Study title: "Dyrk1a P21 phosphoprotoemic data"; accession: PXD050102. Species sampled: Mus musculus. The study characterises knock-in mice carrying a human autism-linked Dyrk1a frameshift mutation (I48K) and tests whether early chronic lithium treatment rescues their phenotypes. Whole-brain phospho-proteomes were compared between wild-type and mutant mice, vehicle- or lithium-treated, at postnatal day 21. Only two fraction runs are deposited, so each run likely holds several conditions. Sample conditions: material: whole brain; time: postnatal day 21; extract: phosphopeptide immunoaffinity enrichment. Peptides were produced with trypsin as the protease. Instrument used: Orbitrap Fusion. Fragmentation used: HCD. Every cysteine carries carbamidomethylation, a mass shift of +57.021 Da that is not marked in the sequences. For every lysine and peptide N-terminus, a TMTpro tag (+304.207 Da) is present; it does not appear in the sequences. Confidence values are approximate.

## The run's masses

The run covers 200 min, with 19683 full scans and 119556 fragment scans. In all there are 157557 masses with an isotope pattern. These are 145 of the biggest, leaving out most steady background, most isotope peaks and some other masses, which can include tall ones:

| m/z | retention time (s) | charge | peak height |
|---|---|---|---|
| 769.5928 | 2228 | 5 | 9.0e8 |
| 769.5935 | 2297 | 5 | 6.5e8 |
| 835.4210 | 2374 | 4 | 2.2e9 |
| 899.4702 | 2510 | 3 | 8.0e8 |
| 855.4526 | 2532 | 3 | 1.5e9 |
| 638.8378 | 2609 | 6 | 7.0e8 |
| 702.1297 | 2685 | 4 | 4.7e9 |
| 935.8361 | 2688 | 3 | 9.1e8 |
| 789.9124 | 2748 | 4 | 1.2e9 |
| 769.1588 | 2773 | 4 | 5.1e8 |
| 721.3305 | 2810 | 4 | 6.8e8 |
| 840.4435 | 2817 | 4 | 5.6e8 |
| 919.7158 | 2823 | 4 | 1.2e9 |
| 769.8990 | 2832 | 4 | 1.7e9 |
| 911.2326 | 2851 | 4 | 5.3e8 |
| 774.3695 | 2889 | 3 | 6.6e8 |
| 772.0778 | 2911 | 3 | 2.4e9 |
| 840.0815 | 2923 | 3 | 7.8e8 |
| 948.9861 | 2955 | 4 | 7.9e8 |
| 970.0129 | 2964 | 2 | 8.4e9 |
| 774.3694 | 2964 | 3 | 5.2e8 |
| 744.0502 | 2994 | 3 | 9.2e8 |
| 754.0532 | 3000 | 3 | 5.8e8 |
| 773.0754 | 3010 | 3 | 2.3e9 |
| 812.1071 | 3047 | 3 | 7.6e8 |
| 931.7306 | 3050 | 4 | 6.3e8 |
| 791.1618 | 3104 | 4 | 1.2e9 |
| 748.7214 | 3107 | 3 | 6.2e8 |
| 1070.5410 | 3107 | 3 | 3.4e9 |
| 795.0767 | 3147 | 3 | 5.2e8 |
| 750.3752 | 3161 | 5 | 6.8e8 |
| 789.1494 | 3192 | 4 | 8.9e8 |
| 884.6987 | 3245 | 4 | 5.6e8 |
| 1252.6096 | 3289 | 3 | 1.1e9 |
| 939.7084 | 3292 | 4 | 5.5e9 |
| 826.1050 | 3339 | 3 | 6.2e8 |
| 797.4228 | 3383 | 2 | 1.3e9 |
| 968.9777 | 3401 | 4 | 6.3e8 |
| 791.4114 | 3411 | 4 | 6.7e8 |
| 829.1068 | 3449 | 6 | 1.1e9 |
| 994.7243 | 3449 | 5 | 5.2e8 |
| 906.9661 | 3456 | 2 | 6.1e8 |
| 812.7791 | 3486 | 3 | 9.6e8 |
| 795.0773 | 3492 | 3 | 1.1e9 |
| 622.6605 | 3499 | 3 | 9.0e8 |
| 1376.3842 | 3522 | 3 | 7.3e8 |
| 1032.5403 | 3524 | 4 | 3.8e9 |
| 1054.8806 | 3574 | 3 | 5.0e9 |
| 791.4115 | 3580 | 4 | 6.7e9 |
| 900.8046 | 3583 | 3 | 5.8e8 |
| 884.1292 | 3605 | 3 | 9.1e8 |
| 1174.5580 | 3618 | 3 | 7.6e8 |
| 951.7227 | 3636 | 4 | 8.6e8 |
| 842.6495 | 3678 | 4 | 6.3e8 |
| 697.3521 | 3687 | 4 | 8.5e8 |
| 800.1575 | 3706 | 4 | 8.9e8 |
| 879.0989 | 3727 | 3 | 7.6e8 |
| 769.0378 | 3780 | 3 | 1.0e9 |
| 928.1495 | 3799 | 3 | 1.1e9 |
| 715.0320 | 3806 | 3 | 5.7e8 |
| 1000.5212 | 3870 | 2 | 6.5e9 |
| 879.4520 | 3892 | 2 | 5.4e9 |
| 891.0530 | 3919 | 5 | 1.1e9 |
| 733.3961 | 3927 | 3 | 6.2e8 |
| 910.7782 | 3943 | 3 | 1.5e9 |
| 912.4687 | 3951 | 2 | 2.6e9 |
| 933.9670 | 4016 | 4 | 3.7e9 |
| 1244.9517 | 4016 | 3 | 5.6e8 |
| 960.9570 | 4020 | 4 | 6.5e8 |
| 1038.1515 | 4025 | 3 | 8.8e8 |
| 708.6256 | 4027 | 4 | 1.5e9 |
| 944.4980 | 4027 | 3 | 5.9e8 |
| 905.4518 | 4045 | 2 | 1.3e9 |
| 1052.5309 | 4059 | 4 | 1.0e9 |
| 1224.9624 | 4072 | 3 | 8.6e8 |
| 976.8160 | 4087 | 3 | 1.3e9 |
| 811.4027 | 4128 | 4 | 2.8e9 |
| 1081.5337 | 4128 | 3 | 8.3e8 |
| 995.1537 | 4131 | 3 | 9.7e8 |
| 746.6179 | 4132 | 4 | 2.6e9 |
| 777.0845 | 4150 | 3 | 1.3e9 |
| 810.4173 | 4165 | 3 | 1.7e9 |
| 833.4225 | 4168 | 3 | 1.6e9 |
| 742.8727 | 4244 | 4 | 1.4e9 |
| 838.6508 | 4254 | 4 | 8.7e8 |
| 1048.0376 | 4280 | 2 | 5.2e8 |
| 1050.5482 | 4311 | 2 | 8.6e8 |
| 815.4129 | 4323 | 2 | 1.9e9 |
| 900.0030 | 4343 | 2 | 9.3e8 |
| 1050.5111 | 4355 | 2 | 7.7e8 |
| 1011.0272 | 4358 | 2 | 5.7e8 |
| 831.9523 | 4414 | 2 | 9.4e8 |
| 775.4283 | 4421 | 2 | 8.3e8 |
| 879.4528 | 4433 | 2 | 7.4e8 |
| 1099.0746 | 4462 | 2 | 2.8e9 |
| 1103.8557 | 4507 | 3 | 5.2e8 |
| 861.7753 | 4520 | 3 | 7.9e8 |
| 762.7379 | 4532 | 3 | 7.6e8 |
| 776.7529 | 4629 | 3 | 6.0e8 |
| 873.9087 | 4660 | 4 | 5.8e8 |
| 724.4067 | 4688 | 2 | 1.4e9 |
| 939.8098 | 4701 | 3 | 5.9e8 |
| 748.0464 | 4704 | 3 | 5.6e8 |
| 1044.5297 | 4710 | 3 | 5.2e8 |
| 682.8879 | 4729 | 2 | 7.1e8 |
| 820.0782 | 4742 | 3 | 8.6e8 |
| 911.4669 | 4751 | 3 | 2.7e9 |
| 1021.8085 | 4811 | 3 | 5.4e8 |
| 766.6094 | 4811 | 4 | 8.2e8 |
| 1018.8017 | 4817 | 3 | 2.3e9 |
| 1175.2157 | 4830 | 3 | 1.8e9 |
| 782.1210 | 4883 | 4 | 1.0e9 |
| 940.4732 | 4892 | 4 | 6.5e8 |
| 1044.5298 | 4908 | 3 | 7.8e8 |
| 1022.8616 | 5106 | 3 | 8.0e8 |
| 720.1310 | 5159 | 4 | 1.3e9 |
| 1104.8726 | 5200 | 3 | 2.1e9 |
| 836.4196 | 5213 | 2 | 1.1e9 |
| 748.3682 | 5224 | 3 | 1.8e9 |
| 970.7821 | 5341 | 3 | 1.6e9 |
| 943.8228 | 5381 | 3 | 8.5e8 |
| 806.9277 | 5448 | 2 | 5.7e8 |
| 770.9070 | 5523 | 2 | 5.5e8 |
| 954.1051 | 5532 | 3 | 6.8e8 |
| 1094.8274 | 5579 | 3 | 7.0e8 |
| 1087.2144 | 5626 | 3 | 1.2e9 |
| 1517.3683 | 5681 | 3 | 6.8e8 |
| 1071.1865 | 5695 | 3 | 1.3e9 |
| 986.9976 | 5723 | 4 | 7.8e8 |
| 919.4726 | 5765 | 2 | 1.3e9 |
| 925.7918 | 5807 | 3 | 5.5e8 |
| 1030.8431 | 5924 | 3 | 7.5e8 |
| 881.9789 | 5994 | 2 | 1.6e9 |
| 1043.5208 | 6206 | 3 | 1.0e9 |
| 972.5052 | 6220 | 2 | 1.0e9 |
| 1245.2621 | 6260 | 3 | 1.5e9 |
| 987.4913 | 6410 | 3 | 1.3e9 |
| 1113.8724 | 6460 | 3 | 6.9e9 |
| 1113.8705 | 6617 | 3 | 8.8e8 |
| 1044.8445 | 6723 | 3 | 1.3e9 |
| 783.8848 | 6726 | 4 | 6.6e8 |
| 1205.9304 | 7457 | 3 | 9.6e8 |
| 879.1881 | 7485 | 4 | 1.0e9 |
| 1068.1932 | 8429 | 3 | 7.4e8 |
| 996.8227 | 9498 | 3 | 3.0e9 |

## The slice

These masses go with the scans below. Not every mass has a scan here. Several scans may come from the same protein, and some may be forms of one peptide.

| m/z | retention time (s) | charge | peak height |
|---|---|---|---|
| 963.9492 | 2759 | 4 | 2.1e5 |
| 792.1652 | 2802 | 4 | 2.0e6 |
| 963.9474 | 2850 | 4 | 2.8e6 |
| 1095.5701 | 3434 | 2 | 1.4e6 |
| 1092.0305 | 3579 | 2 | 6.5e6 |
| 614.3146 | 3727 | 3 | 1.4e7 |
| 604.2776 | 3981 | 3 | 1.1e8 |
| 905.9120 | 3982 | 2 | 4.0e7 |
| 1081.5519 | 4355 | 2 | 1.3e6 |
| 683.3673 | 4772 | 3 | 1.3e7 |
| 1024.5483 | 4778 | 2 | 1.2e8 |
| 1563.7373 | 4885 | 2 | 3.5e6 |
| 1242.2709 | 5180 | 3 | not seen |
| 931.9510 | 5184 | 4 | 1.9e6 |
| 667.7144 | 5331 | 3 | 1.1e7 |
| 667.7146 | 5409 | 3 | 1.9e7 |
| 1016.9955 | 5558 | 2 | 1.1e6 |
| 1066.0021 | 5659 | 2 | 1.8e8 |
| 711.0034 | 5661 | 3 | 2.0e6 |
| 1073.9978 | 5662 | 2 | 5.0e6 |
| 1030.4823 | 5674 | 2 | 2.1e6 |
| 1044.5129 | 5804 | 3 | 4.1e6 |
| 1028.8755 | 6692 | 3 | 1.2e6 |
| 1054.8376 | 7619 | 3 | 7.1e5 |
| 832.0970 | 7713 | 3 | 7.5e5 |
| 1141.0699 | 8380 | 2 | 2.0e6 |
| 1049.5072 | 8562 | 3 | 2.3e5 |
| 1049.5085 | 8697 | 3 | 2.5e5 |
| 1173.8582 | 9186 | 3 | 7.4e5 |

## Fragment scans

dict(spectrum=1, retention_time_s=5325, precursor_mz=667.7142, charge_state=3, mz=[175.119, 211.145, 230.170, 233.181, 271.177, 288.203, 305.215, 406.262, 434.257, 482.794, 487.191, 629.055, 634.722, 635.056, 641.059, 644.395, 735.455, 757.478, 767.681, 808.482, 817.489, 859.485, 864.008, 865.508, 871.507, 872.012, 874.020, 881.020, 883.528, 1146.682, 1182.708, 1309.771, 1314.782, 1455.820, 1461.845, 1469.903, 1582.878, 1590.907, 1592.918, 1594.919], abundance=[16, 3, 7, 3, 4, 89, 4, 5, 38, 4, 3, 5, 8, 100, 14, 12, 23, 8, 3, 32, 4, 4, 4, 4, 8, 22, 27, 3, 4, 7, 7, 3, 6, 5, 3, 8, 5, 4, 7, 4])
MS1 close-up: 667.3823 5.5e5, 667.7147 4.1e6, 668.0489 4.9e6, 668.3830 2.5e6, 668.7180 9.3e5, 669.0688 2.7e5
Sequence: EPLILS[Phospho]KEDIR - about even, 50%; EPLIIS[Phospho]KEDIR - about even, 50%
Protein: Cadherin-10 (Cdh10, P70408) (or a close relative)
Peak assignments for the first candidate: 635.056: p-H3PO4+++ | 288.203: y2+ | 434.257: b1+ | 808.482: b9-H3PO4++ | 735.455: y10-H3PO4++ | 175.119: y1+ | 644.395: b3+ | 757.478: b4+ | 1469.903: y10-H3PO4+ | 1146.682: y7-H3PO4+ | 406.262: a1+ | 305.215: intact tag | 271.177: y2-NH3+ | 482.794: y5++ | 211.145: internal PL

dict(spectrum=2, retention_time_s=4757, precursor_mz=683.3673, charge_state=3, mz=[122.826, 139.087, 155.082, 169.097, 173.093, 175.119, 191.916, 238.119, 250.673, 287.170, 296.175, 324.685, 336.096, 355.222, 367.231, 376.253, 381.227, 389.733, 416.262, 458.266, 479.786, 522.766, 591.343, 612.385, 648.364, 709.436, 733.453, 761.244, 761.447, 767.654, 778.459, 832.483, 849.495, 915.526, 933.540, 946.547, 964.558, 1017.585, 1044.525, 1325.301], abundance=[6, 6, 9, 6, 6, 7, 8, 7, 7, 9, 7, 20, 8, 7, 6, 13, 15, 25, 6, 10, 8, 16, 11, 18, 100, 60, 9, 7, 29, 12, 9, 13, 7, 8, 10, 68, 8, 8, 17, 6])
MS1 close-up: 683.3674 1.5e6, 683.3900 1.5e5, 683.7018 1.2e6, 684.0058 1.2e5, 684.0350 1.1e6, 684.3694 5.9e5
Sequence: ASQGLATAPAS[Phospho]PPVLQR - almost certain, 99%
Protein: Apical junction component 1 homolog (Ajm1, A2AJA9)
Peak assignments: 648.364: b4+ | 946.547: y9-H3PO4+ | 709.436: y6+ | 761.447: b5+ | 389.733: y7-H3PO4++ | 612.385: y5+ | 1044.525: y9+ | 522.766: y9++ | 832.483: b6+ | 376.253: b1+ | 591.343: b3+ | 933.540: b7+ | 778.459: y7-H3PO4+ | 155.082: internal AT-H2O | 733.453: a5+ | 915.526: b7-H2O+ | 336.096: internal PAS[Phospho] | 1017.585: y10-H3PO4+ | 849.495: y8-H3PO4+ | 355.222: y6++ | 175.119: y1+ | 169.097: internal AP | 173.093: internal AT | 416.262: y3+

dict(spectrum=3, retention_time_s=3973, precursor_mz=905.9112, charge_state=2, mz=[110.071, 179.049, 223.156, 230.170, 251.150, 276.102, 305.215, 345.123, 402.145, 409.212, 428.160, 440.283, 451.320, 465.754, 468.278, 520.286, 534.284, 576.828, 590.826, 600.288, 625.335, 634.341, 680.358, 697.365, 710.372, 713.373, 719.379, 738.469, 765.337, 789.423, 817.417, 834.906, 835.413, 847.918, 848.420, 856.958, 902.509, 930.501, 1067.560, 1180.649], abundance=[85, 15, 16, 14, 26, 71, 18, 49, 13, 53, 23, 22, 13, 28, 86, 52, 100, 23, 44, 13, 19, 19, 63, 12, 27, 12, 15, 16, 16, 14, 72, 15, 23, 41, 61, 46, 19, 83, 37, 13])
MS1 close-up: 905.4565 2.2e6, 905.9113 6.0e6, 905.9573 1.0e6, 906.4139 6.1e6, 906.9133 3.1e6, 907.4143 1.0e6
Sequence: YPDHLHISTS[Phospho]PC - highly likely, 90%; YPDHLHIST[Phospho]SPC - less likely, 5%
Protein: Voltage-dependent calcium channel gamma-7 subunit (Cacng7, P62956)
Peak assignments for the first candidate: 534.284: b6++ | 468.278: b1+ | 110.071: imm H | 930.501: b5+ | 817.417: b4+ | 276.102: y2+ | 680.358: b3+ | 345.123: y3-H3PO4+ | 590.826: b7++ | 1067.560: b6+ | 251.150: internal HL | 440.283: a1+ | 634.341: b8++ | 625.335: b8-H2O++ | 902.509: a5+ | 305.215: intact tag | 223.156: internal HL-CO | 179.049: y1+ | 719.379: b10-H3PO4++ | 789.423: a4+ | 1180.649: b7+ | 600.288: internal PDHLH | 713.373: internal PDHLHI

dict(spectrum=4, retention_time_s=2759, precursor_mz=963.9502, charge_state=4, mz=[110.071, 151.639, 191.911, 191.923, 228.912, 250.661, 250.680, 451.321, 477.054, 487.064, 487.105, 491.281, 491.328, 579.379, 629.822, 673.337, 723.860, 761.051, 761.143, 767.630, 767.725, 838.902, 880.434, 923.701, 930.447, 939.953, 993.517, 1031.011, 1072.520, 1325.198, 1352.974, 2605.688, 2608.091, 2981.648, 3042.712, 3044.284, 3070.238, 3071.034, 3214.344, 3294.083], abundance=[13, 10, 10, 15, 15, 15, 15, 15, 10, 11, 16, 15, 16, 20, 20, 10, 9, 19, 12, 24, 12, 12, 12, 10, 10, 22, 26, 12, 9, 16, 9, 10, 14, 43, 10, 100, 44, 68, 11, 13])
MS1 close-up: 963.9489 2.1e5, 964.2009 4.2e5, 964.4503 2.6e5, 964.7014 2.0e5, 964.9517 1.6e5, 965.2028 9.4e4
Sequence: TNSDSALHQSTM[Oxidation]T[Phospho]PSQAESFTGGSQDAHQK - less likely, 25%; TNSDSALHQSTM[Oxidation]TPSQAES[Phospho]FTGGSQDAHQK - less likely, 25%; TNSDSALHQSTM[Oxidation]TPSQAESFTGGS[Phospho]QDAHQK - less likely, 20%; TNSDSALHQSTM[Oxidation]TPSQAESFT[Phospho]GGSQDAHQK - less likely, 10%; something unlisted - less likely, 20%
Protein: CREB-regulated transcription coactivator 1 (Crtc1, Q68ED7), if the peptide is right
Peak assignments for the first candidate: 993.517: b7+ | 579.379: y2+ | 629.822: b9++ | 451.321: y1+ | 110.071: imm H | 1031.011: y17-H2O++ | 880.434: b6+ | 838.902: b13-H3PO4++ | 673.337: b10++ | 723.860: b11++

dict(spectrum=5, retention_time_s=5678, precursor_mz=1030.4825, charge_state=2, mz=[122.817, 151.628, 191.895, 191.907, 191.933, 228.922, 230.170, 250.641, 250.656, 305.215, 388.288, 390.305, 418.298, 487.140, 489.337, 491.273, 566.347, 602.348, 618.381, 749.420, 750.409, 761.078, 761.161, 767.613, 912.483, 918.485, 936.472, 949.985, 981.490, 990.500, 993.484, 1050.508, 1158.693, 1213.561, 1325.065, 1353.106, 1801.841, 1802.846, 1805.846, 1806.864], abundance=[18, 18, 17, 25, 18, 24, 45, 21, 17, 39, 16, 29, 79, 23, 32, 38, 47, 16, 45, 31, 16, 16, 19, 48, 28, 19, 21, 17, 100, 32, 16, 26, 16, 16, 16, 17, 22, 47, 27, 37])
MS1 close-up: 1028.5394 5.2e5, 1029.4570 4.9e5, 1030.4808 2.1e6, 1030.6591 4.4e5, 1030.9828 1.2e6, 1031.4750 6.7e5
Sequence: LAEMYGGGES[Phospho]DKD - almost certain, 99%
Protein: Cadherin-10 (Cdh10, P70408)
Peak assignments: 981.490: p-H3PO4++ | 418.298: b1+ | 566.347: y2+ | 618.381: b3+ | 305.215: intact tag | 489.337: b2+ | 749.420: b4+ | 390.305: a1+ | 912.483: b5+ | 1050.508: y8-H3PO4+ | 993.484: y7-H3PO4+ | 1213.561: y9-H3PO4+

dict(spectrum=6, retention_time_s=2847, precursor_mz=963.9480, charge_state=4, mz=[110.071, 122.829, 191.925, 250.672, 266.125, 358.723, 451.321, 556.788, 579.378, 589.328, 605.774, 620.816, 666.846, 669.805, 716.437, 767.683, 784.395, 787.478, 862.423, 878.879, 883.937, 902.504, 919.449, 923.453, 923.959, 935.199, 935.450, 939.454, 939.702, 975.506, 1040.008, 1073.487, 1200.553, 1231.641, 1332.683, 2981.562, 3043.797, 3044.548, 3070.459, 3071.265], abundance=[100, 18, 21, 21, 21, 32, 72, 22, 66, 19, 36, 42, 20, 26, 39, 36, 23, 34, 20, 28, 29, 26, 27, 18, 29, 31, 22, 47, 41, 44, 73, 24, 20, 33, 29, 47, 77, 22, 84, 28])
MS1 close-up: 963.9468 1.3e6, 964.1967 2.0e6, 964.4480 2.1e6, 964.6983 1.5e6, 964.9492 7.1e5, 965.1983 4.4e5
Sequence: T[Phospho]NSDSALHQSTM[Oxidation]TPSQAESFTGGSQDAHQK - about even, 40%; TNS[Phospho]DSALHQSTM[Oxidation]TPSQAESFTGGSQDAHQK - less likely, 30%; TNSDS[Phospho]ALHQSTM[Oxidation]TPSQAESFTGGSQDAHQK - less likely, 20%
Protein: CREB-regulated transcription coactivator 1 (Crtc1, Q68ED7)
Peak assignments for the first candidate: 110.071: imm H | 1040.008: y17++ | 451.321: y1+ | 579.378: y2+ | 939.454: p-H3PO4++++ | 975.506: b7-H3PO4+ | 620.816: b9-H3PO4++ | 939.702: p-H3PO4++++ 13C | 716.437: y3+ | 605.774: b8++ | 787.478: y4+ | 1231.641: y9+ | 358.723: y3++ | 883.937: y14++ | 1332.683: y10+ | 878.879: b13-H2O++ | 902.504: y5+ | 669.805: b9++ | 1073.487: b7+ | 556.788: b8-H3PO4++ | 266.125: internal HQ | 862.423: b6-H3PO4+ | 666.846: y10++ | 589.328: b3-H3PO4+

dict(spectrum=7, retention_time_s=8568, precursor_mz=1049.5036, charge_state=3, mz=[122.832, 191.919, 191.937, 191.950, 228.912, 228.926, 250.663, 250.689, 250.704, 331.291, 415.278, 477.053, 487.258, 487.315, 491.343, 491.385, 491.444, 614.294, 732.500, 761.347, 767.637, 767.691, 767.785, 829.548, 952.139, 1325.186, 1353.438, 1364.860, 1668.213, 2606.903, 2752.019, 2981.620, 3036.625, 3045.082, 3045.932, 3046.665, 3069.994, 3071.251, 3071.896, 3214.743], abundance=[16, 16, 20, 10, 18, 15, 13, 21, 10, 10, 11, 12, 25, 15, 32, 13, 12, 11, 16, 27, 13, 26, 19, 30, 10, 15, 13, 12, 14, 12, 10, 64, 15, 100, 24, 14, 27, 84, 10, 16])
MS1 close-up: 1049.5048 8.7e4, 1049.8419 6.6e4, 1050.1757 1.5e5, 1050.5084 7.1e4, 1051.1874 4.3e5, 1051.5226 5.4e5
Sequence: S[Phospho]PS[Phospho]DISSDVSIQMTQNYPPAIK - less likely, 10%; SPSDIS[Phospho]S[Phospho]DVSIQMTQNYPPAIK - less likely, 5%; S[Phospho]PSDIS[Phospho]SDVSIQMTQNYPPAIK - less likely, 5%; S[Phospho]PSDISS[Phospho]DVSIQMTQNYPPAIK - less likely, 5%; something unlisted - more likely than not, 75%
Protein: Voltage-dependent calcium channel gamma-7 subunit (Cacng7, P62956), if the peptide is right
Peak assignments for the first candidate: 829.548: y5+ | 732.500: y4+ | 415.278: y5++

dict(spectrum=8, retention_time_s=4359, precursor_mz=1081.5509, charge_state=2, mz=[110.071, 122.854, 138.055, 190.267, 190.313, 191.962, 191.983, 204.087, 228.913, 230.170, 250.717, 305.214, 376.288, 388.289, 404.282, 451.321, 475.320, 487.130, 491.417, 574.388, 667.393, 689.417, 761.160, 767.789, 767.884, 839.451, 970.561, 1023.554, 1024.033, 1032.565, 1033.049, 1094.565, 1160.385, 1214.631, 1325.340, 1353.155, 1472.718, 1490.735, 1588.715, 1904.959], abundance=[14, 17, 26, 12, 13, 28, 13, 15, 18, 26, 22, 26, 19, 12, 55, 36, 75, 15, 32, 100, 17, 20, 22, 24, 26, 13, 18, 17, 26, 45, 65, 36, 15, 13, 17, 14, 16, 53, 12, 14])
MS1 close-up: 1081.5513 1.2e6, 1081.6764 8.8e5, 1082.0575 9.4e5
Sequence: VAVPTES[Phospho]PGTGDSEK - highly likely, 90%; VAVPT[Phospho]ESPGTGDSEK - less likely, 5%
Protein: Ubiquitin carboxyl-terminal hydrolase 38 (Usp38, Q8BW70)
Peak assignments for the first candidate: 574.388: b3+ | 475.320: b2+ | 404.282: b1+ | 1490.735: y12-H3PO4+ | 1032.565: p-H3PO4++ | 1094.565: y8+ | 451.321: y1+ | 305.214: intact tag | 376.288: a1+ | 970.561: b7-H3PO4+ | 667.393: y3+ | 839.451: y5+ | 1588.715: y12+

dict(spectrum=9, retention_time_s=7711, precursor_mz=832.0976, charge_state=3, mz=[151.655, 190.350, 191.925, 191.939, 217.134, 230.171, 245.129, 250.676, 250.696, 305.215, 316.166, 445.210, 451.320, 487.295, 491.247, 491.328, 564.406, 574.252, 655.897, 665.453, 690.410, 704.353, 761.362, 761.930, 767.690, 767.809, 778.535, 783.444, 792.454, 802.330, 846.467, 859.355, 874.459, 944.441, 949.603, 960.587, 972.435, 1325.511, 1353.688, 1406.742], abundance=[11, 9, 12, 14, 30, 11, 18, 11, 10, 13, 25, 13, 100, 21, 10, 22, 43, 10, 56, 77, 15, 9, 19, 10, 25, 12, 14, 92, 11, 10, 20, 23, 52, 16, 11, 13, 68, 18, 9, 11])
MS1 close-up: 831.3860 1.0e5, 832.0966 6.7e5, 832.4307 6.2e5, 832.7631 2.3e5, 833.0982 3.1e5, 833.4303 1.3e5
Sequence: GSS[Phospho]GEGLPFAEEGNLTIK - about even, 50%; GS[Phospho]SGEGLPFAEEGNLTIK - less likely, 35%
Protein: Caskin-2 (Caskin2, Q8VHK1)
Peak assignments for the first candidate: 451.320: y1+ | 665.453: y3+ | 972.435: b7+ | 874.459: b7-H3PO4+ | 564.406: y2+ | 217.134: internal PF-CO | 316.166: internal PFA | 859.355: b6+ | 245.129: internal PF | 944.441: a7+ | 778.535: y4+ | 305.215: intact tag | 445.210: internal PFAE | 949.603: y6+ | 802.330: b5+ | 574.252: internal PFAEE | 761.930: y11++ | 704.353: b5-H3PO4+

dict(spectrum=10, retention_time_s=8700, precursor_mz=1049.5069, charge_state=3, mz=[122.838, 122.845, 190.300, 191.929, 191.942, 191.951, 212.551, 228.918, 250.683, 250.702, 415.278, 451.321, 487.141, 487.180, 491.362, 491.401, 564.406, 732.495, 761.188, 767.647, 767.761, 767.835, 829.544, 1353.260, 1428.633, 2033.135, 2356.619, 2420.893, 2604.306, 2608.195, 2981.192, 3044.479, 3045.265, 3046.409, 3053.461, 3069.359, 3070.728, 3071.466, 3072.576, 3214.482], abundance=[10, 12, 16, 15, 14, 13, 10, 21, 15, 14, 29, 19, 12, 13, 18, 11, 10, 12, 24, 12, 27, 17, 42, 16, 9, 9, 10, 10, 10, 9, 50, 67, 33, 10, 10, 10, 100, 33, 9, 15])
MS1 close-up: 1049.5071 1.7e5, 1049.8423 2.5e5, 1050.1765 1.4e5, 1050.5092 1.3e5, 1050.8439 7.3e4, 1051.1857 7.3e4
Sequence: S[Phospho]PS[Phospho]DISSDVSIQMTQNYPPAIK - less likely, 5%; SPSDIS[Phospho]S[Phospho]DVSIQMTQNYPPAIK - less likely, 5%; S[Phospho]PSDIS[Phospho]SDVSIQMTQNYPPAIK - less likely, 5%; S[Phospho]PSDISS[Phospho]DVSIQMTQNYPPAIK - less likely, 5%; something unlisted - more likely than not, 80%
Protein: Voltage-dependent calcium channel gamma-7 subunit (Cacng7, P62956), if the peptide is right
Peak assignments for the first candidate: 829.544: y5+ | 415.278: y5++ | 451.321: y1+ | 732.495: y4+ | 564.406: y2+

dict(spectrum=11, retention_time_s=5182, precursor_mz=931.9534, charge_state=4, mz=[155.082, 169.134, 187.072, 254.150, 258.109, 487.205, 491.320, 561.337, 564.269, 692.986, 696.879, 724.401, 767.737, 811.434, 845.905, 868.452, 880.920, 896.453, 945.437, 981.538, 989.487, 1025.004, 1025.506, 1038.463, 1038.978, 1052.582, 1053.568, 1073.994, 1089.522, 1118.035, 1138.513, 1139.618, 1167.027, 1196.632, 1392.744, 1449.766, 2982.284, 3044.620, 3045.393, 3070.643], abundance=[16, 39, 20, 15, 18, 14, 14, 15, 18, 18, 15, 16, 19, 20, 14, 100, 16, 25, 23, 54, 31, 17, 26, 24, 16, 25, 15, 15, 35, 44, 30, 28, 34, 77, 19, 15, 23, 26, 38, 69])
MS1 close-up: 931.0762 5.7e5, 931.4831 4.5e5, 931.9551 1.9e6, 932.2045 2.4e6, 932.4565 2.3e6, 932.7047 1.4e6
Sequence: S[Phospho]HSLSRPGPAEGEAEGEAEGPVGSALGSYATLTR - about even, 55%; SHS[Phospho]LSRPGPAEGEAEGEAEGPVGSALGSYATLTR - less likely, 20%; SHSLS[Phospho]RPGPAEGEAEGEAEGPVGSALGSYATLTR - less likely, 10%
Protein: Caskin-2 (Caskin2, Q8VHK1)
Peak assignments for the first candidate: 868.452: y8+ | 1196.632: y12+ | 981.538: y9+ | 1118.035: b20-H3PO4++ | 1089.522: b19-H3PO4++ | 1167.027: b20++ | 989.487: b17-H3PO4++ | 1138.513: b19++ | 1139.618: y11+ | 1025.506: b18-H3PO4++ 13C | 1052.582: y10+ | 896.453: b15-H3PO4++ | 1038.463: b17++ | 945.437: b15++ | 811.434: y7+ | 187.072: internal EG | 1392.744: y14+ | 258.109: internal AEG | 1025.004: b18-H3PO4++ | 724.401: y6+ | 155.082: internal PG | 880.920: b14++ | 1073.994: b18++ | 254.150: internal GPV | 561.337: y5+ | 696.879: y14++ | 1449.766: y15+

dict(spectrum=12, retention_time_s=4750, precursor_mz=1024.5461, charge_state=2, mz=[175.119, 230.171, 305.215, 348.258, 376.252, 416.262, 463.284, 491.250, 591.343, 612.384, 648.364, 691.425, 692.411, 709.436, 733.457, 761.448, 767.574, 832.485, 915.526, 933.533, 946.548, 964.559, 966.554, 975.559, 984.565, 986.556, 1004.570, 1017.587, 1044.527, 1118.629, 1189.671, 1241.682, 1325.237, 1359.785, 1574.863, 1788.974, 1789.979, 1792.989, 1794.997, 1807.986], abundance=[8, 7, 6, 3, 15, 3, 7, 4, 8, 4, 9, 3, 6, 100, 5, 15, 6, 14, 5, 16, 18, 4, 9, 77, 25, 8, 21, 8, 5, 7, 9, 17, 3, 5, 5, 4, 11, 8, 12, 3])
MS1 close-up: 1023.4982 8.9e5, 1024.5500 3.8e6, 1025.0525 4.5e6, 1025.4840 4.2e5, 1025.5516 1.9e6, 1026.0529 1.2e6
The same neutral mass as scan 2, in a different charge state and at about the same time. The peaks in common include scan 2's b5+, b6+, b7+, y1+, y3+, y5+, y6+ and y9+.
Sequence: ASQGLATAPAS[Phospho]PPVLQR - almost certain, 99%
Protein: Apical junction component 1 homolog (Ajm1, A2AJA9)
Peak assignments: 709.436: y6+ | 975.559: p-H3PO4++ | 1004.570: b8+ | 946.548: y9-H3PO4+ | 1241.682: b11-H3PO4+ | 933.533: b7+ | 761.448: b5+ | 376.252: b1+ | 832.485: b6+ | 1189.671: y12-H3PO4+ | 648.364: b4+ | 986.556: b8-H2O+ | 175.119: y1+ | 591.343: b3+ | 1017.587: y10-H3PO4+ | 463.284: b2+ | 1118.629: y11-H3PO4+ | 305.215: intact tag | 692.411: y6-NH3+ | 1574.863: y16-H3PO4+ | 1359.785: y14-H3PO4+ | 733.457: a5+ | 1044.527: y9+ | 915.526: b7-H2O+ | 612.384: y5+ | 348.258: a1+ | 416.262: y3+

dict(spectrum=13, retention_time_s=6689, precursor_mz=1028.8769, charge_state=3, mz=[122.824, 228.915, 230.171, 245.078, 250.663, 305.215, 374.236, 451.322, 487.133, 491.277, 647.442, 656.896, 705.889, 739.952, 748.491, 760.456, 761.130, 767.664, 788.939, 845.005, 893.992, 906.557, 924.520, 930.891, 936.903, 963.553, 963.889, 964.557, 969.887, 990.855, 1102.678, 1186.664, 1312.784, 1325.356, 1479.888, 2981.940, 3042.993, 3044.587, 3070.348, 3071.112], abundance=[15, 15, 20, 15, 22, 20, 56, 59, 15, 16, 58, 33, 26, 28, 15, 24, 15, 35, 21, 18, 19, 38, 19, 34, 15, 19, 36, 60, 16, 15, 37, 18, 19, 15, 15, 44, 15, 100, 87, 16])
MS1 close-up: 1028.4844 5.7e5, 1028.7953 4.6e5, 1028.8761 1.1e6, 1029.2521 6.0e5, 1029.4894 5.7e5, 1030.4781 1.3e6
Sequence: S[Phospho]PSGPVKS[Phospho]PPLS[Phospho]PVGTTPVK - more likely than not, 75%; S[Phospho]PS[Phospho]GPVKSPPLS[Phospho]PVGTTPVK - less likely, 10%; something unlisted - less likely, 15%
Protein: Ashwin (Q922M7)
Peak assignments for the first candidate: 451.322: y1+ | 647.442: y3+ | 906.557: y6+ | 1102.678: y8+ | 739.952: y12-H3PO4++ | 705.889: b8-H3PO4++ | 788.939: y12++ | 305.215: intact tag | 1186.664: y16++ | 748.491: y4+

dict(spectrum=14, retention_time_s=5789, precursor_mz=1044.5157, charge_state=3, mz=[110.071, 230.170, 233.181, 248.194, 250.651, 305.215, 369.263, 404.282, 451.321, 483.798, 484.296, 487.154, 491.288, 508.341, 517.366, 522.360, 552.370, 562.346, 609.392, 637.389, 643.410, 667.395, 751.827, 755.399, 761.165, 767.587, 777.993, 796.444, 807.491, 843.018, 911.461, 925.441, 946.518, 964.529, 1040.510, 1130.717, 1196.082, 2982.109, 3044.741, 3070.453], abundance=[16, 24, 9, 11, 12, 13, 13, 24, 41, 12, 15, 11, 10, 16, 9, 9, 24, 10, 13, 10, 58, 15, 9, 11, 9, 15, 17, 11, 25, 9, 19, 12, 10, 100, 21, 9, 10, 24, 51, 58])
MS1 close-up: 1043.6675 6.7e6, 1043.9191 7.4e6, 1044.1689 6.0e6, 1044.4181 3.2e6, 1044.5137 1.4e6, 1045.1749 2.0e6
Sequence: VLGS[Phospho]PPVEFHCAESSSVPEESAK - highly likely, 90%
Protein: Ubiquitin carboxyl-terminal hydrolase 38 (Usp38, Q8BW70)
Peak assignments: 964.529: y6+ | 643.410: b4-H3PO4+ | 451.321: y1+ | 404.282: b1+ | 110.071: imm H | 609.392: y3+ | 305.215: intact tag | 755.399: b11-H3PO4++ | 1196.082: y19++ | 946.518: y6-H2O+ | 522.360: y2+ | 517.366: b2+

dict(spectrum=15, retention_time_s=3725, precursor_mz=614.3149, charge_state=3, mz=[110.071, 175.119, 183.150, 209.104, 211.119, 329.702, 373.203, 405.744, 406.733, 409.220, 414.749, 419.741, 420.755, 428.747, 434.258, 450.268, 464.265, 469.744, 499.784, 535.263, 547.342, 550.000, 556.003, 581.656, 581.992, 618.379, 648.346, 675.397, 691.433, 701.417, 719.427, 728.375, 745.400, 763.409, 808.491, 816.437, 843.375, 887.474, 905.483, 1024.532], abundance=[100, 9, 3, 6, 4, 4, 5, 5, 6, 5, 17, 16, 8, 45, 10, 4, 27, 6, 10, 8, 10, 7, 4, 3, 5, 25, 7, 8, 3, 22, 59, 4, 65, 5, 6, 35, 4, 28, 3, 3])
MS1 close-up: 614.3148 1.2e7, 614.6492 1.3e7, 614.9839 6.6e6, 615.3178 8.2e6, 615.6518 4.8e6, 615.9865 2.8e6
Sequence: ELATHAAPLGS[Phospho]YAR - almost certain, 99%
Protein: Apical junction component 1 homolog (Ajm1, A2AJA9)
Peak assignments: 110.071: imm H | 745.400: y7-H3PO4+ | 719.427: b4+ | 428.747: b5++ | 816.437: y8-H3PO4+ | 887.474: y9-H3PO4+ | 464.265: b6++ | 618.379: b3+ | 701.417: b4-H2O+ | 419.741: b5-H2O++ | 547.342: b2+ | 499.784: b7++ | 434.258: b1+ | 175.119: y1+ | 535.263: y5-H3PO4+ | 648.346: y6-H3PO4+ | 209.104: internal HA | 409.220: y3+ | 581.992: p-H3PO4+++ 13C | 373.203: y7-H3PO4++ | 843.375: y7+ | 1024.532: y10-H3PO4+ | 581.656: p-H3PO4+++ | 691.433: a4+

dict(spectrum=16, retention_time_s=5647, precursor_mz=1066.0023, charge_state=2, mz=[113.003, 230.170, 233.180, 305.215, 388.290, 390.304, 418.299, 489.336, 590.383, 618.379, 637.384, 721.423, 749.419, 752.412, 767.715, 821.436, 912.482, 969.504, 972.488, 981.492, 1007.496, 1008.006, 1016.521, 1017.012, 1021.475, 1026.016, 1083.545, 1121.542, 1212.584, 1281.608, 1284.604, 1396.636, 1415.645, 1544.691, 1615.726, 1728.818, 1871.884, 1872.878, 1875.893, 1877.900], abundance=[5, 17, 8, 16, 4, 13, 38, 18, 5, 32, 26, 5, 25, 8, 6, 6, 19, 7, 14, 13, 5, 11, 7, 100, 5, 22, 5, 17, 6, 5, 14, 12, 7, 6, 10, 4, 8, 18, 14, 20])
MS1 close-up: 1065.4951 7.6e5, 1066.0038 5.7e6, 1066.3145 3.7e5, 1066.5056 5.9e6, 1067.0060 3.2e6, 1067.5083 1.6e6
Against scan 5, this peptide measures about 71.04 Da heavier. Recurring here: that scan's b1+, b2+, b3+, b4+ and b5+. Shifted by that mass: scan 5's y2+ to 637.384 (y3+ here).
Sequence: LAEMYGGGES[Phospho]DKDA - almost certain, 99%
Protein: Cadherin-10 (Cdh10, P70408)
Peak assignments: 1017.012: p-H3PO4++ | 418.299: b1+ | 618.379: b3+ | 637.384: y3+ | 749.419: b4+ | 912.482: b5+ | 489.336: b2+ | 1121.542: y9-H3PO4+ | 305.215: intact tag | 972.488: b13-H3PO4++ | 1284.604: y10-H3PO4+ | 390.304: a1+ | 1396.636: b11-H3PO4+ | 1615.726: y13-H3PO4+ | 752.412: y4+ | 1415.645: y11-H3PO4+ | 969.504: b6+ | 821.436: y5-H3PO4+ | 1212.584: b9+ | 1544.691: y12-H3PO4+ | 1007.496: y7-H3PO4+ | 1083.545: b8+ | 1281.608: b10-H3PO4+ | 590.383: a3+ | 1021.475: b13++ | 721.423: a4+

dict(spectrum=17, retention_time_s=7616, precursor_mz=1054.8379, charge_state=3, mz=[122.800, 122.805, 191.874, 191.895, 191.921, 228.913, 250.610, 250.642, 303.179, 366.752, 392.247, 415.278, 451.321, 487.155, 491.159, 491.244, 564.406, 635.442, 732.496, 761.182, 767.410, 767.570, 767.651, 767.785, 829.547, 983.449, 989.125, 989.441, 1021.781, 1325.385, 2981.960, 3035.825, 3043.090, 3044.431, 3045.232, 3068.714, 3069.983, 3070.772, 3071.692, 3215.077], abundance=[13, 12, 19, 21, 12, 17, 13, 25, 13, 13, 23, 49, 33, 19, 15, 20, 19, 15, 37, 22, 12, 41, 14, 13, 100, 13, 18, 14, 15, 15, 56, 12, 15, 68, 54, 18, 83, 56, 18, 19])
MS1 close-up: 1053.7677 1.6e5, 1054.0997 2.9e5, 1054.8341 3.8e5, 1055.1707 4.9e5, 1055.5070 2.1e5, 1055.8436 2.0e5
Sequence: SPSDIS[Phospho]S[Phospho]DVSIQM[Oxidation]TQNYPPAIK - less likely, 15%; SPS[Phospho]DIS[Phospho]SDVSIQM[Oxidation]TQNYPPAIK - less likely, 15%; SPS[Phospho]DISS[Phospho]DVSIQM[Oxidation]TQNYPPAIK - less likely, 10%; SPSDIS[Phospho]SDVSIQM[Oxidation]TQNY[Phospho]PPAIK - less likely, 10%; something unlisted - about even, 50%
Protein: Voltage-dependent calcium channel gamma-7 subunit (Cacng7, P62956), if the peptide is right
Peak assignments for the first candidate: 829.547: y5+ | 415.278: y5++ | 732.496: y4+ | 451.321: y1+ | 392.247: b1+ | 564.406: y2+ | 635.442: y3+ | 366.752: y4++

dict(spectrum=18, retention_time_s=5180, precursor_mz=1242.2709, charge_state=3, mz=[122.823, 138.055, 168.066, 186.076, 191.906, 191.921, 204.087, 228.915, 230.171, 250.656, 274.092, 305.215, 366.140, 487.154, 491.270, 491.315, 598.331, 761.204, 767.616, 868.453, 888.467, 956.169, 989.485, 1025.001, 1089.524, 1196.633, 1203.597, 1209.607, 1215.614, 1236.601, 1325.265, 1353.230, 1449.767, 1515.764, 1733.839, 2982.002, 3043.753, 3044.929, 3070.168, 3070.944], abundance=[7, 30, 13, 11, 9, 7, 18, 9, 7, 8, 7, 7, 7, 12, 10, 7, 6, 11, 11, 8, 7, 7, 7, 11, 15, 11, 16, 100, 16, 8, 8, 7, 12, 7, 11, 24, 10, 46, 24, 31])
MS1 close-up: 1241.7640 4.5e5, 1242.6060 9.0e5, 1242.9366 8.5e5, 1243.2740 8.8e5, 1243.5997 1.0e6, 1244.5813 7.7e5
Sequence: S[Phospho]HSLSRPGPAEGEAEGEAEGPVGSALGSYATLTR - less likely, 30%; SHS[Phospho]LSRPGPAEGEAEGEAEGPVGSALGSYATLTR - less likely, 15%; SHSLS[Phospho]RPGPAEGEAEGEAEGPVGSALGSYATLTR - less likely, 10%; something unlisted - about even, 45%
Protein: Caskin-2 (Caskin2, Q8VHK1), if the peptide is right
Peak assignments for the first candidate: 1209.607: p-H3PO4+++ | 1089.524: b19-H3PO4++ | 1449.767: y15+ | 1196.633: y12+ | 1025.001: b18-H3PO4++ | 491.270: y9++ | 868.453: y8+ | 1236.601: p-NH3+++ | 989.485: b17-H3PO4++ | 305.215: intact tag | 598.331: b3-H3PO4+

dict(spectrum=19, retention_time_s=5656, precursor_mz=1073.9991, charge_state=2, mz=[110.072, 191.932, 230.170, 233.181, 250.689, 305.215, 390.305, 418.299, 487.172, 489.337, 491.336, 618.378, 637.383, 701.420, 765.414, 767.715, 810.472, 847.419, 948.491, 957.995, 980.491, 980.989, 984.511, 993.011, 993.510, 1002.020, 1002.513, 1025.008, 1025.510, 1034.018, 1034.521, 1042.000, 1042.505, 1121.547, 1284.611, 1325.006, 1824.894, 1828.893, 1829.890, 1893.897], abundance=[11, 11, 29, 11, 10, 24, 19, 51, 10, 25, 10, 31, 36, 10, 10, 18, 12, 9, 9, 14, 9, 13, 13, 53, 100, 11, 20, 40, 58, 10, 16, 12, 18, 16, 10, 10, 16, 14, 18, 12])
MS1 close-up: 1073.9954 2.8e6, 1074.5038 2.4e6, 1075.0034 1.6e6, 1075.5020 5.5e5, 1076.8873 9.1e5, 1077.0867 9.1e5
Compared with scan 16, this peptide measures about 15.99 Da heavier. Recurring here: scan 16's b1+, b2+, b3+ and y3+. Moved by the same mass: that scan's b4+ to 765.414.
Sequence: LAEM[Oxidation]YGGGES[Phospho]DKDA - almost certain, 99%
Protein: Cadherin-10 (Cdh10, P70408)
Peak assignments: 1025.510: p-H3PO4++ 13C | 418.299: b1+ | 1025.008: p-H3PO4++ | 637.383: y3+ | 618.378: b3+ | 489.337: b2+ | 305.215: intact tag | 390.305: a1+ | 1042.505: p-CH4SO++ 13C | 1121.547: y9-H3PO4+ | 980.989: b13-H3PO4++ 13C | 1042.000: p-CH4SO++ | 765.414: b4+ | 1284.611: y10-H3PO4+ | 701.420: b4-CH4SO+ | 980.491: b13-H3PO4++

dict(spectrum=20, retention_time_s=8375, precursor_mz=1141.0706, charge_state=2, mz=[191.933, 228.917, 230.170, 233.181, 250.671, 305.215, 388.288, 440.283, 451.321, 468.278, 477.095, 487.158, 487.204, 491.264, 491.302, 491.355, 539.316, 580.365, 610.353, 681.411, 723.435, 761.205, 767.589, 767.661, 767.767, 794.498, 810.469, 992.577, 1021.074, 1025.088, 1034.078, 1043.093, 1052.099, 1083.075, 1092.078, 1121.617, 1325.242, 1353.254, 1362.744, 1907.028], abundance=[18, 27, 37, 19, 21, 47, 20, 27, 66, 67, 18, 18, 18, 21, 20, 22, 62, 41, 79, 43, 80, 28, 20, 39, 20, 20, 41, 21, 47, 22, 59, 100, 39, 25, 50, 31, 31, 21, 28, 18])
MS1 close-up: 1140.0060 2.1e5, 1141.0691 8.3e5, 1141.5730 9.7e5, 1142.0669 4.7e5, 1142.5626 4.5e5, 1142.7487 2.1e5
Sequence: YAALSLS[Phospho]ETS[Phospho]LTEK - more likely than not, 75%; YAALSLS[Phospho]ET[Phospho]SLTEK - less likely, 15%; YAALSLSET[Phospho]S[Phospho]LTEK - less likely, 5%
Protein: Apical junction component 1 homolog (Ajm1, A2AJA9)
Peak assignments for the first candidate: 723.435: b4+ | 610.353: b3+ | 468.278: b1+ | 451.321: y1+ | 539.316: b2+ | 1092.078: p-H3PO4++ | 305.215: intact tag | 681.411: y3+ | 580.365: y2+ | 810.469: b5+ | 1121.617: b8-H3PO4+ | 440.283: a1+ | 992.577: b7-H3PO4+ | 794.498: y4+

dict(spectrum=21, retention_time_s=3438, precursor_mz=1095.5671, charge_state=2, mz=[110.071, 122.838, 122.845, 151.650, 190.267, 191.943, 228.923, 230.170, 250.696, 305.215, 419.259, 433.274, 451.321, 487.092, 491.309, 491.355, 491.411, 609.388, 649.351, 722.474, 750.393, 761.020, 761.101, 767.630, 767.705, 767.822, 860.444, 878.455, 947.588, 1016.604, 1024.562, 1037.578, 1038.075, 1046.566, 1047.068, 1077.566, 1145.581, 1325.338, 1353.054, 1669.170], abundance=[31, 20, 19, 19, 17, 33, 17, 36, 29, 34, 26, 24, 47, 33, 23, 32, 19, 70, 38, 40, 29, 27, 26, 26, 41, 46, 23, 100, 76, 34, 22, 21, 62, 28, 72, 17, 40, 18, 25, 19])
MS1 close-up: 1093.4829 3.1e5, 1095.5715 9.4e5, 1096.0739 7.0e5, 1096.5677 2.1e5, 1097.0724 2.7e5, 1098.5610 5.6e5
Sequence: NTETQPTS[Phospho]PQLGTK - highly likely, 95%
Protein: Isoform 2 of Bromodomain-containing protein 1 (Brd1, G5E8P1-2)
Peak assignments: 878.455: b5+ | 947.588: y6+ | 609.388: y3+ | 451.321: y1+ | 722.474: y4+ | 1145.581: b8-H3PO4+ | 649.351: b3+ | 1016.604: y7-H3PO4+ | 305.215: intact tag | 750.393: b4+ | 419.259: b1+ | 860.444: b5-H2O+

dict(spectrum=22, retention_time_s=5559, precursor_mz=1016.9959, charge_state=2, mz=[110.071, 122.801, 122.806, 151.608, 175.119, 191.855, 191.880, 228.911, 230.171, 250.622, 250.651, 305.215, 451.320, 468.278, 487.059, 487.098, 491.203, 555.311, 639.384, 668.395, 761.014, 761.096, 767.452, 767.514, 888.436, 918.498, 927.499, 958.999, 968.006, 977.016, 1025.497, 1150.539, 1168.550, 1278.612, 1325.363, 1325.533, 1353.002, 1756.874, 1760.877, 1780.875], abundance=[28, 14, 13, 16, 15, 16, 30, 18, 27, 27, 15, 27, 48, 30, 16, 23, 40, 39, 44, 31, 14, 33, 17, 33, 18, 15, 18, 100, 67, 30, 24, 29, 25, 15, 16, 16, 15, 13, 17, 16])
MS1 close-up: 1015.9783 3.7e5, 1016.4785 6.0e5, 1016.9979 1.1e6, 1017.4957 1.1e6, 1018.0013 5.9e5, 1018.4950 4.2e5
Sequence: YSIVS[Phospho]SEEDGMK - about even, 55%; YSIVSS[Phospho]EEDGMK - about even, 40%
Protein: Inward rectifier potassium channel 2 (Kcnj2, P35561)
Peak assignments for the first candidate: 968.006: p-H3PO4++ | 451.320: y1+ | 639.384: y3+ | 555.311: b2+ | 668.395: b3+ | 468.278: b1+ | 1150.539: b7+ | 305.215: intact tag | 1168.550: y8-H3PO4+

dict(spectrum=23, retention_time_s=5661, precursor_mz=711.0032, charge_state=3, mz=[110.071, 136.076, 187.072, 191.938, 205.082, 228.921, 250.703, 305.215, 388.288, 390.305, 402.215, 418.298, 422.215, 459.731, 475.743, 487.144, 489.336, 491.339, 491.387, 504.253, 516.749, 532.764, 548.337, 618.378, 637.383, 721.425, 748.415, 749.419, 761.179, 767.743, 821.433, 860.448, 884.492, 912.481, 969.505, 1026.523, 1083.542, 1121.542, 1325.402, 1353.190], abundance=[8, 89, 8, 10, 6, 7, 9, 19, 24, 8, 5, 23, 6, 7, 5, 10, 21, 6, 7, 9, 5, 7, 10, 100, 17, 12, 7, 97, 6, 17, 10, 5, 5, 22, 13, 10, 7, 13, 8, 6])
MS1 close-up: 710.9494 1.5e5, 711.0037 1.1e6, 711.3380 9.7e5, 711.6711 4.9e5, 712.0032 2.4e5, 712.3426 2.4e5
The same neutral mass as scan 16, at another charge and at about the same time. Recurring here: scan 16's b1+, b2+, b3+, b4+, b5+, b6+, b8+ and y3+.
Sequence: LAEMYGGGES[Phospho]DKDA - almost certain, 99%
Protein: Cadherin-10 (Cdh10, P70408)
Peak assignments: 618.378: b3+ | 749.419: b4+ | 136.076: imm Y | 418.298: b1+ | 912.481: b5+ | 489.336: b2+ | 305.215: intact tag | 637.383: y3+ | 1121.542: y9-H3PO4+ | 969.505: b6+ | 721.425: a4+ | 821.433: y5-H3PO4+ | 1026.523: b7+ | 548.337: internal DK | 504.253: y7-H3PO4++ | 390.305: a1+ | 187.072: y2-H2O+ | 1083.542: b8+ | 532.764: y8-H3PO4++ | 205.082: y2+ | 884.492: a5+ | 475.743: y6-H3PO4++

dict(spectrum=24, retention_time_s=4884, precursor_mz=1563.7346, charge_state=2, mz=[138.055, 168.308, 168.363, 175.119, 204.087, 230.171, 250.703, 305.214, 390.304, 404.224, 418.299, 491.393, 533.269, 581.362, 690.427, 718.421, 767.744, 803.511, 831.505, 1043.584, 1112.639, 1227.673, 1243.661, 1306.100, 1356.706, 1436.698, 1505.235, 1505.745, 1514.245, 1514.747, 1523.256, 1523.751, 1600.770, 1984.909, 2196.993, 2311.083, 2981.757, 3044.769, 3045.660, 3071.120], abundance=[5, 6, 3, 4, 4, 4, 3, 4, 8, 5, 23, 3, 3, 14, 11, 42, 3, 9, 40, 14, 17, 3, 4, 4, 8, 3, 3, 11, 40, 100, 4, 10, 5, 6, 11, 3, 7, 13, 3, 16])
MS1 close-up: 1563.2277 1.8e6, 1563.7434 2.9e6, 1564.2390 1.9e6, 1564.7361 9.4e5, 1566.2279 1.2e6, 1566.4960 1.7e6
Sequence: IYHLPDAES[Phospho]DEDEDFKEQTR picked at isotope +1 - almost certain, 99%
Protein: Septin-2 (Septin2, P42208)
Peak assignments: 1514.747: p-H3PO4++ 13C | 718.421: b3+ | 1514.245: p-H3PO4++ | 831.505: b4+ | 418.299: b1+ | 1112.639: y6+ | 581.362: b2+ | 1043.584: b6+ | 2196.993: y16-H3PO4+ | 690.427: a3+ | 803.511: a4+ | 390.304: a1+ | 1356.706: y8+ | 1984.909: y14-H3PO4+ | 1600.770: y10+ | 404.224: y3+ | 305.214: intact tag | 1243.661: b8+ | 175.119: y1+ | 533.269: y4+ | 1227.673: y7+

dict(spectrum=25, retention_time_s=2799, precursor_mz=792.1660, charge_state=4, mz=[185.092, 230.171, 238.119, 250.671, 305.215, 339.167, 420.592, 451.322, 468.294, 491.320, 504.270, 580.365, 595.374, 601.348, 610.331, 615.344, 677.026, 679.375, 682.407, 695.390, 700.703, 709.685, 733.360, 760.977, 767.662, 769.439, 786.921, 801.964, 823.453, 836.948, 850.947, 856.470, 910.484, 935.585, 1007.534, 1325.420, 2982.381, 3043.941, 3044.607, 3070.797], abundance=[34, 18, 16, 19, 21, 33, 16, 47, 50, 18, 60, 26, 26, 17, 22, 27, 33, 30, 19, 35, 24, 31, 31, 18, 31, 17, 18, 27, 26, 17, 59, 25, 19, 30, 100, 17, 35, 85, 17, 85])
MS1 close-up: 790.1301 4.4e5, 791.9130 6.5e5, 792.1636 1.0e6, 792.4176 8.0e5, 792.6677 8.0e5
Sequence: none found

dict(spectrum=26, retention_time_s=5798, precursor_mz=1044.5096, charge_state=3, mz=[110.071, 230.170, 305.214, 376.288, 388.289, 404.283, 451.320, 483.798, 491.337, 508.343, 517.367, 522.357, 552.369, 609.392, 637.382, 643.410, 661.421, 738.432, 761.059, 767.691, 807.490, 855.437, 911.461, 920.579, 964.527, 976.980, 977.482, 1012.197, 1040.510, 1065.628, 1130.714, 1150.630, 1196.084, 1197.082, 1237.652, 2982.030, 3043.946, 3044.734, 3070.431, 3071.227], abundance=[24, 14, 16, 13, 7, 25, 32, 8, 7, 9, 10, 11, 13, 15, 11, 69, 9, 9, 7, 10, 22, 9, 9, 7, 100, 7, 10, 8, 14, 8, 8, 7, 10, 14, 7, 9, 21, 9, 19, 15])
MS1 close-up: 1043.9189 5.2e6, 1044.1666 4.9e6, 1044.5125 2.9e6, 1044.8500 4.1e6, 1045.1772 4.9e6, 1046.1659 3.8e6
Same precursor as scan 14 and at about the same time. Recurring here: scan 14's b1+, b2+, y1+, y2+, y3+, y6+ and y19++.
Sequence: VLGS[Phospho]PPVEFHCAESSSVPEESAK - almost certain, 99%
Protein: Ubiquitin carboxyl-terminal hydrolase 38 (Usp38, Q8BW70)
Peak assignments: 964.527: y6+ | 643.410: b4-H3PO4+ | 451.320: y1+ | 404.283: b1+ | 110.071: imm H | 305.214: intact tag | 609.392: y3+ | 376.288: a1+ | 522.357: y2+ | 517.367: b2+ | 1196.084: y19++ | 738.432: y4+ | 855.437: b13-H3PO4++ | 1065.628: b8-H3PO4+ | 1237.652: y9+ | 1150.630: y8+

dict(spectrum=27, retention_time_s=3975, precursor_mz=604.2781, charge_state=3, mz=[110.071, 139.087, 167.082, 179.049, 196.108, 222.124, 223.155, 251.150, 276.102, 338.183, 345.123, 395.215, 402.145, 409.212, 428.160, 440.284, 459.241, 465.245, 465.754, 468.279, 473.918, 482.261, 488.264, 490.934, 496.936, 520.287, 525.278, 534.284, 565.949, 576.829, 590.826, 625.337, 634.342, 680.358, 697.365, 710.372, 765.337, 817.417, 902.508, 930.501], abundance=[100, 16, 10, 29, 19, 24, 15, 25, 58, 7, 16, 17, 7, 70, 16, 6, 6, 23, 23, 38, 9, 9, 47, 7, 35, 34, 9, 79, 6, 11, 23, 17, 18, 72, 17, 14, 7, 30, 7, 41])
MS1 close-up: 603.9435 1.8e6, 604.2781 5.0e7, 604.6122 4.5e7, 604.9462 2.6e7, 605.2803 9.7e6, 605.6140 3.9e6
The same neutral mass as scan 3, in a different charge state and at about the same time. Shared peaks include that scan's b3+, b4+, b5+, b6++, b7++, b8++, y1+ and y2+.
Sequence: YPDHLHISTS[Phospho]PC - highly likely, 90%; YPDHLHIS[Phospho]TSPC - less likely, 5%
Protein: Voltage-dependent calcium channel gamma-7 subunit (Cacng7, P62956)
Peak assignments for the first candidate: 110.071: imm H | 534.284: b6++ | 680.358: b3+ | 409.212: b4++ | 276.102: y2+ | 930.501: b5+ | 468.279: b1+ | 817.417: b4+ | 179.049: y1+ | 251.150: internal HL | 590.826: b7++ | 465.754: b5++ | 634.342: b8++ | 625.337: b8-H2O++ | 345.123: y3-H3PO4+ | 223.155: internal HL-CO | 525.278: b6-H2O++ | 902.508: a5+ | 338.183: internal HIS | 440.284: a1+

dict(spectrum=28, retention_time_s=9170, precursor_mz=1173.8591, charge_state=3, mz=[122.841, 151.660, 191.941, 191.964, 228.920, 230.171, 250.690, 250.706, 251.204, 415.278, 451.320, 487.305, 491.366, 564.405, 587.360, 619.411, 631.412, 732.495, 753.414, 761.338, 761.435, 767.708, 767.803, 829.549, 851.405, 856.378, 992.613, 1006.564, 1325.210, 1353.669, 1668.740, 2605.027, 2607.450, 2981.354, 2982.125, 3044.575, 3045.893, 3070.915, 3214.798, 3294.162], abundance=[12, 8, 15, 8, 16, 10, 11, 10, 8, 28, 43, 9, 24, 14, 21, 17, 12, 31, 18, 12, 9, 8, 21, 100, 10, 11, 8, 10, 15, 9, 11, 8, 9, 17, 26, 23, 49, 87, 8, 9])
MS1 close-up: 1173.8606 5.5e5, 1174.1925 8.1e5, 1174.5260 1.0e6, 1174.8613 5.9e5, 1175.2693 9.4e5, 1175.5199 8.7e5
Sequence: GRS[Phospho]PS[Phospho]DISS[Phospho]DVSIQMT[Phospho]QNYPPAIK - less likely, 15%; GRS[Phospho]PS[Phospho]DISS[Phospho]DVS[Phospho]IQMTQNYPPAIK - less likely, 15%; GRS[Phospho]PS[Phospho]DIS[Phospho]S[Phospho]DVSIQMTQNYPPAIK - less likely, 10%; GRS[Phospho]PS[Phospho]DIS[Phospho]SDVSIQMT[Phospho]QNYPPAIK - less likely, 10%; something unlisted - about even, 50%
Protein: Voltage-dependent calcium channel gamma-7 subunit (Cacng7, P62956), if the peptide is right
Peak assignments for the first candidate: 829.549: y5+ | 451.320: y1+ | 732.495: y4+ | 415.278: y5++ | 587.360: b3-H3PO4+ | 564.405: y2+ | 851.405: b5-H3PO4+ | 992.613: y6+

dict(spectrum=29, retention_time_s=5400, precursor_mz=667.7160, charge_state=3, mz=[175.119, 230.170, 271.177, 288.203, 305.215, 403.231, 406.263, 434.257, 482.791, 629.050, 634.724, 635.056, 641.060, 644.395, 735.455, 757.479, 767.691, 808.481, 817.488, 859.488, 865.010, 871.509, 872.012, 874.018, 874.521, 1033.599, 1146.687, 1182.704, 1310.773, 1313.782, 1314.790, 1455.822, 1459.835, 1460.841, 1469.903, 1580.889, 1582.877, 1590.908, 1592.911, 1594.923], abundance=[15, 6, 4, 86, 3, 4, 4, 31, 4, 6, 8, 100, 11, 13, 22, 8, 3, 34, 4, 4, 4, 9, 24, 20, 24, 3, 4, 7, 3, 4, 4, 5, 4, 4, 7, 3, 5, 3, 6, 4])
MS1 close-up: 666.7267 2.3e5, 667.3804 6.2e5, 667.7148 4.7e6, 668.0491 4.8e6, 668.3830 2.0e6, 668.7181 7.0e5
Sequence: EPLILS[Phospho]KEDIR - about even, 50%; EPLIIS[Phospho]KEDIR - about even, 50%
Protein: Cadherin-10 (Cdh10, P70408) (or a close relative)
Peak assignments for the first candidate: 635.056: p-H3PO4+++ | 288.203: y2+ | 808.481: b9-H3PO4++ | 434.257: b1+ | 735.455: y10-H3PO4++ | 175.119: y1+ | 644.395: b3+ | 757.479: b4+ | 1469.903: y10-H3PO4+ | 406.263: a1+ | 1146.687: y7-H3PO4+ | 482.791: y5++ | 403.231: y3+ | 271.177: y2-NH3+ | 305.215: intact tag | 1580.889: b8-H2O+ | 1033.599: y6-H3PO4+

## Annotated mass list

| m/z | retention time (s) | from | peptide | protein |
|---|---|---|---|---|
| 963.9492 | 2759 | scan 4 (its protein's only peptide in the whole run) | TNSDSALHQSTM[Oxidation]T[Phospho]PSQAESFTGGSQDAHQK (only a guess) | Crtc1, if the peptide is right (rests on one peptide) |
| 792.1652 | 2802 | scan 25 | unknown | - |
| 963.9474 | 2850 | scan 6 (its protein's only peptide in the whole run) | T[Phospho]NSDSALHQSTM[Oxidation]TPSQAESFTGGSQDAHQK (site uncertain) | Crtc1 (rests on one peptide) |
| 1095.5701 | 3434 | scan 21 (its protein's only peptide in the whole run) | NTETQPTS[Phospho]PQLGTK | Brd1 (rests on one peptide) |
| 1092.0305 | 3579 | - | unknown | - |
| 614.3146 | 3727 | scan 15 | ELATHAAPLGS[Phospho]YAR | Ajm1 |
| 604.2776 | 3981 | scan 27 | YPDHLHISTS[Phospho]PC (site uncertain) | Cacng7 |
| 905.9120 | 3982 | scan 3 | YPDHLHISTS[Phospho]PC (site uncertain) | Cacng7 |
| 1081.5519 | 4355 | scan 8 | VAVPTES[Phospho]PGTGDSEK (site uncertain) | Usp38 |
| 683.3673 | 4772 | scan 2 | ASQGLATAPAS[Phospho]PPVLQR | Ajm1 |
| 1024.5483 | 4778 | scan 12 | ASQGLATAPAS[Phospho]PPVLQR | Ajm1 |
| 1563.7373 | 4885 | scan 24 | IYHLPDAES[Phospho]DEDEDFKEQTR picked at isotope +1 | Septin2 |
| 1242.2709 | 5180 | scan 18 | S[Phospho]HSLSRPGPAEGEAEGEAEGPVGSALGSYATLTR (only a guess) | Caskin2, if the peptide is right |
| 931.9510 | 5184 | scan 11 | S[Phospho]HSLSRPGPAEGEAEGEAEGPVGSALGSYATLTR (site uncertain) | Caskin2 |
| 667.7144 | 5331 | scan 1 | EPLILS[Phospho]KEDIR (I or L uncertain) | Cdh10 (or a close relative) |
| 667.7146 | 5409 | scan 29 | EPLILS[Phospho]KEDIR (I or L uncertain) | Cdh10 (or a close relative) |
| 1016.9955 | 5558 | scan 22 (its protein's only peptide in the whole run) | YSIVS[Phospho]SEEDGMK (site uncertain) | Kcnj2 (rests on one peptide) |
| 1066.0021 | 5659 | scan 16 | LAEMYGGGES[Phospho]DKDA | Cdh10 |
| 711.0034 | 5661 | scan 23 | LAEMYGGGES[Phospho]DKDA | Cdh10 |
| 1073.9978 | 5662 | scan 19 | LAEM[Oxidation]YGGGES[Phospho]DKDA | Cdh10 |
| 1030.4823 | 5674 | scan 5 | LAEMYGGGES[Phospho]DKD | Cdh10 |
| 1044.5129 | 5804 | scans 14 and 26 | VLGS[Phospho]PPVEFHCAESSSVPEESAK | Usp38 |
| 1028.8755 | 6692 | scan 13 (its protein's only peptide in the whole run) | S[Phospho]PSGPVKS[Phospho]PPLS[Phospho]PVGTTPVK (site uncertain) | Ashwin (Q922M7) (rests on one peptide) |
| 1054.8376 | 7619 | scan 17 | SPSDIS[Phospho]S[Phospho]DVSIQM[Oxidation]TQNYPPAIK (only a guess) | Cacng7, if the peptide is right |
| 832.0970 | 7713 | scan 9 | GSS[Phospho]GEGLPFAEEGNLTIK (site uncertain) | Caskin2 |
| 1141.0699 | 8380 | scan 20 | YAALSLS[Phospho]ETS[Phospho]LTEK (site uncertain) | Ajm1 |
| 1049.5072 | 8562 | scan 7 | S[Phospho]PS[Phospho]DISSDVSIQMTQNYPPAIK (only a guess) | Cacng7, if the peptide is right |
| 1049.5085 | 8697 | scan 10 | S[Phospho]PS[Phospho]DISSDVSIQMTQNYPPAIK (only a guess) | Cacng7, if the peptide is right |
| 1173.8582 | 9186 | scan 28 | GRS[Phospho]PS[Phospho]DISS[Phospho]DVSIQMT[Phospho]QNYPPAIK (only a guess) | Cacng7, if the peptide is right |

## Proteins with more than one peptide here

- Scans 1, 5, 16, 19, 23 and 29: 3 peptides of Cadherin-10 (Cdh10, P70408). These scans cover residues 641-651 and 775-788 of its 788 residues. 1 of the peptides could also come from a close relative.
- Scans 2, 12, 15 and 20: 3 peptides of Apical junction component 1 homolog (Ajm1, A2AJA9). These scans cover residues 99-115, 503-516 and 784-797 of its 974 residues.
- Scans 8, 14 and 26: 2 peptides of Ubiquitin carboxyl-terminal hydrolase 38 (Usp38, Q8BW70). These scans cover residues 569-583 and 677-699 of its 1042 residues.
- Scans 9 and 11: 2 peptides of Caskin-2 (Caskin2, Q8VHK1). These scans cover residues 797-830 and 939-956 of its 1201 residues. Scan 18 may belong here too.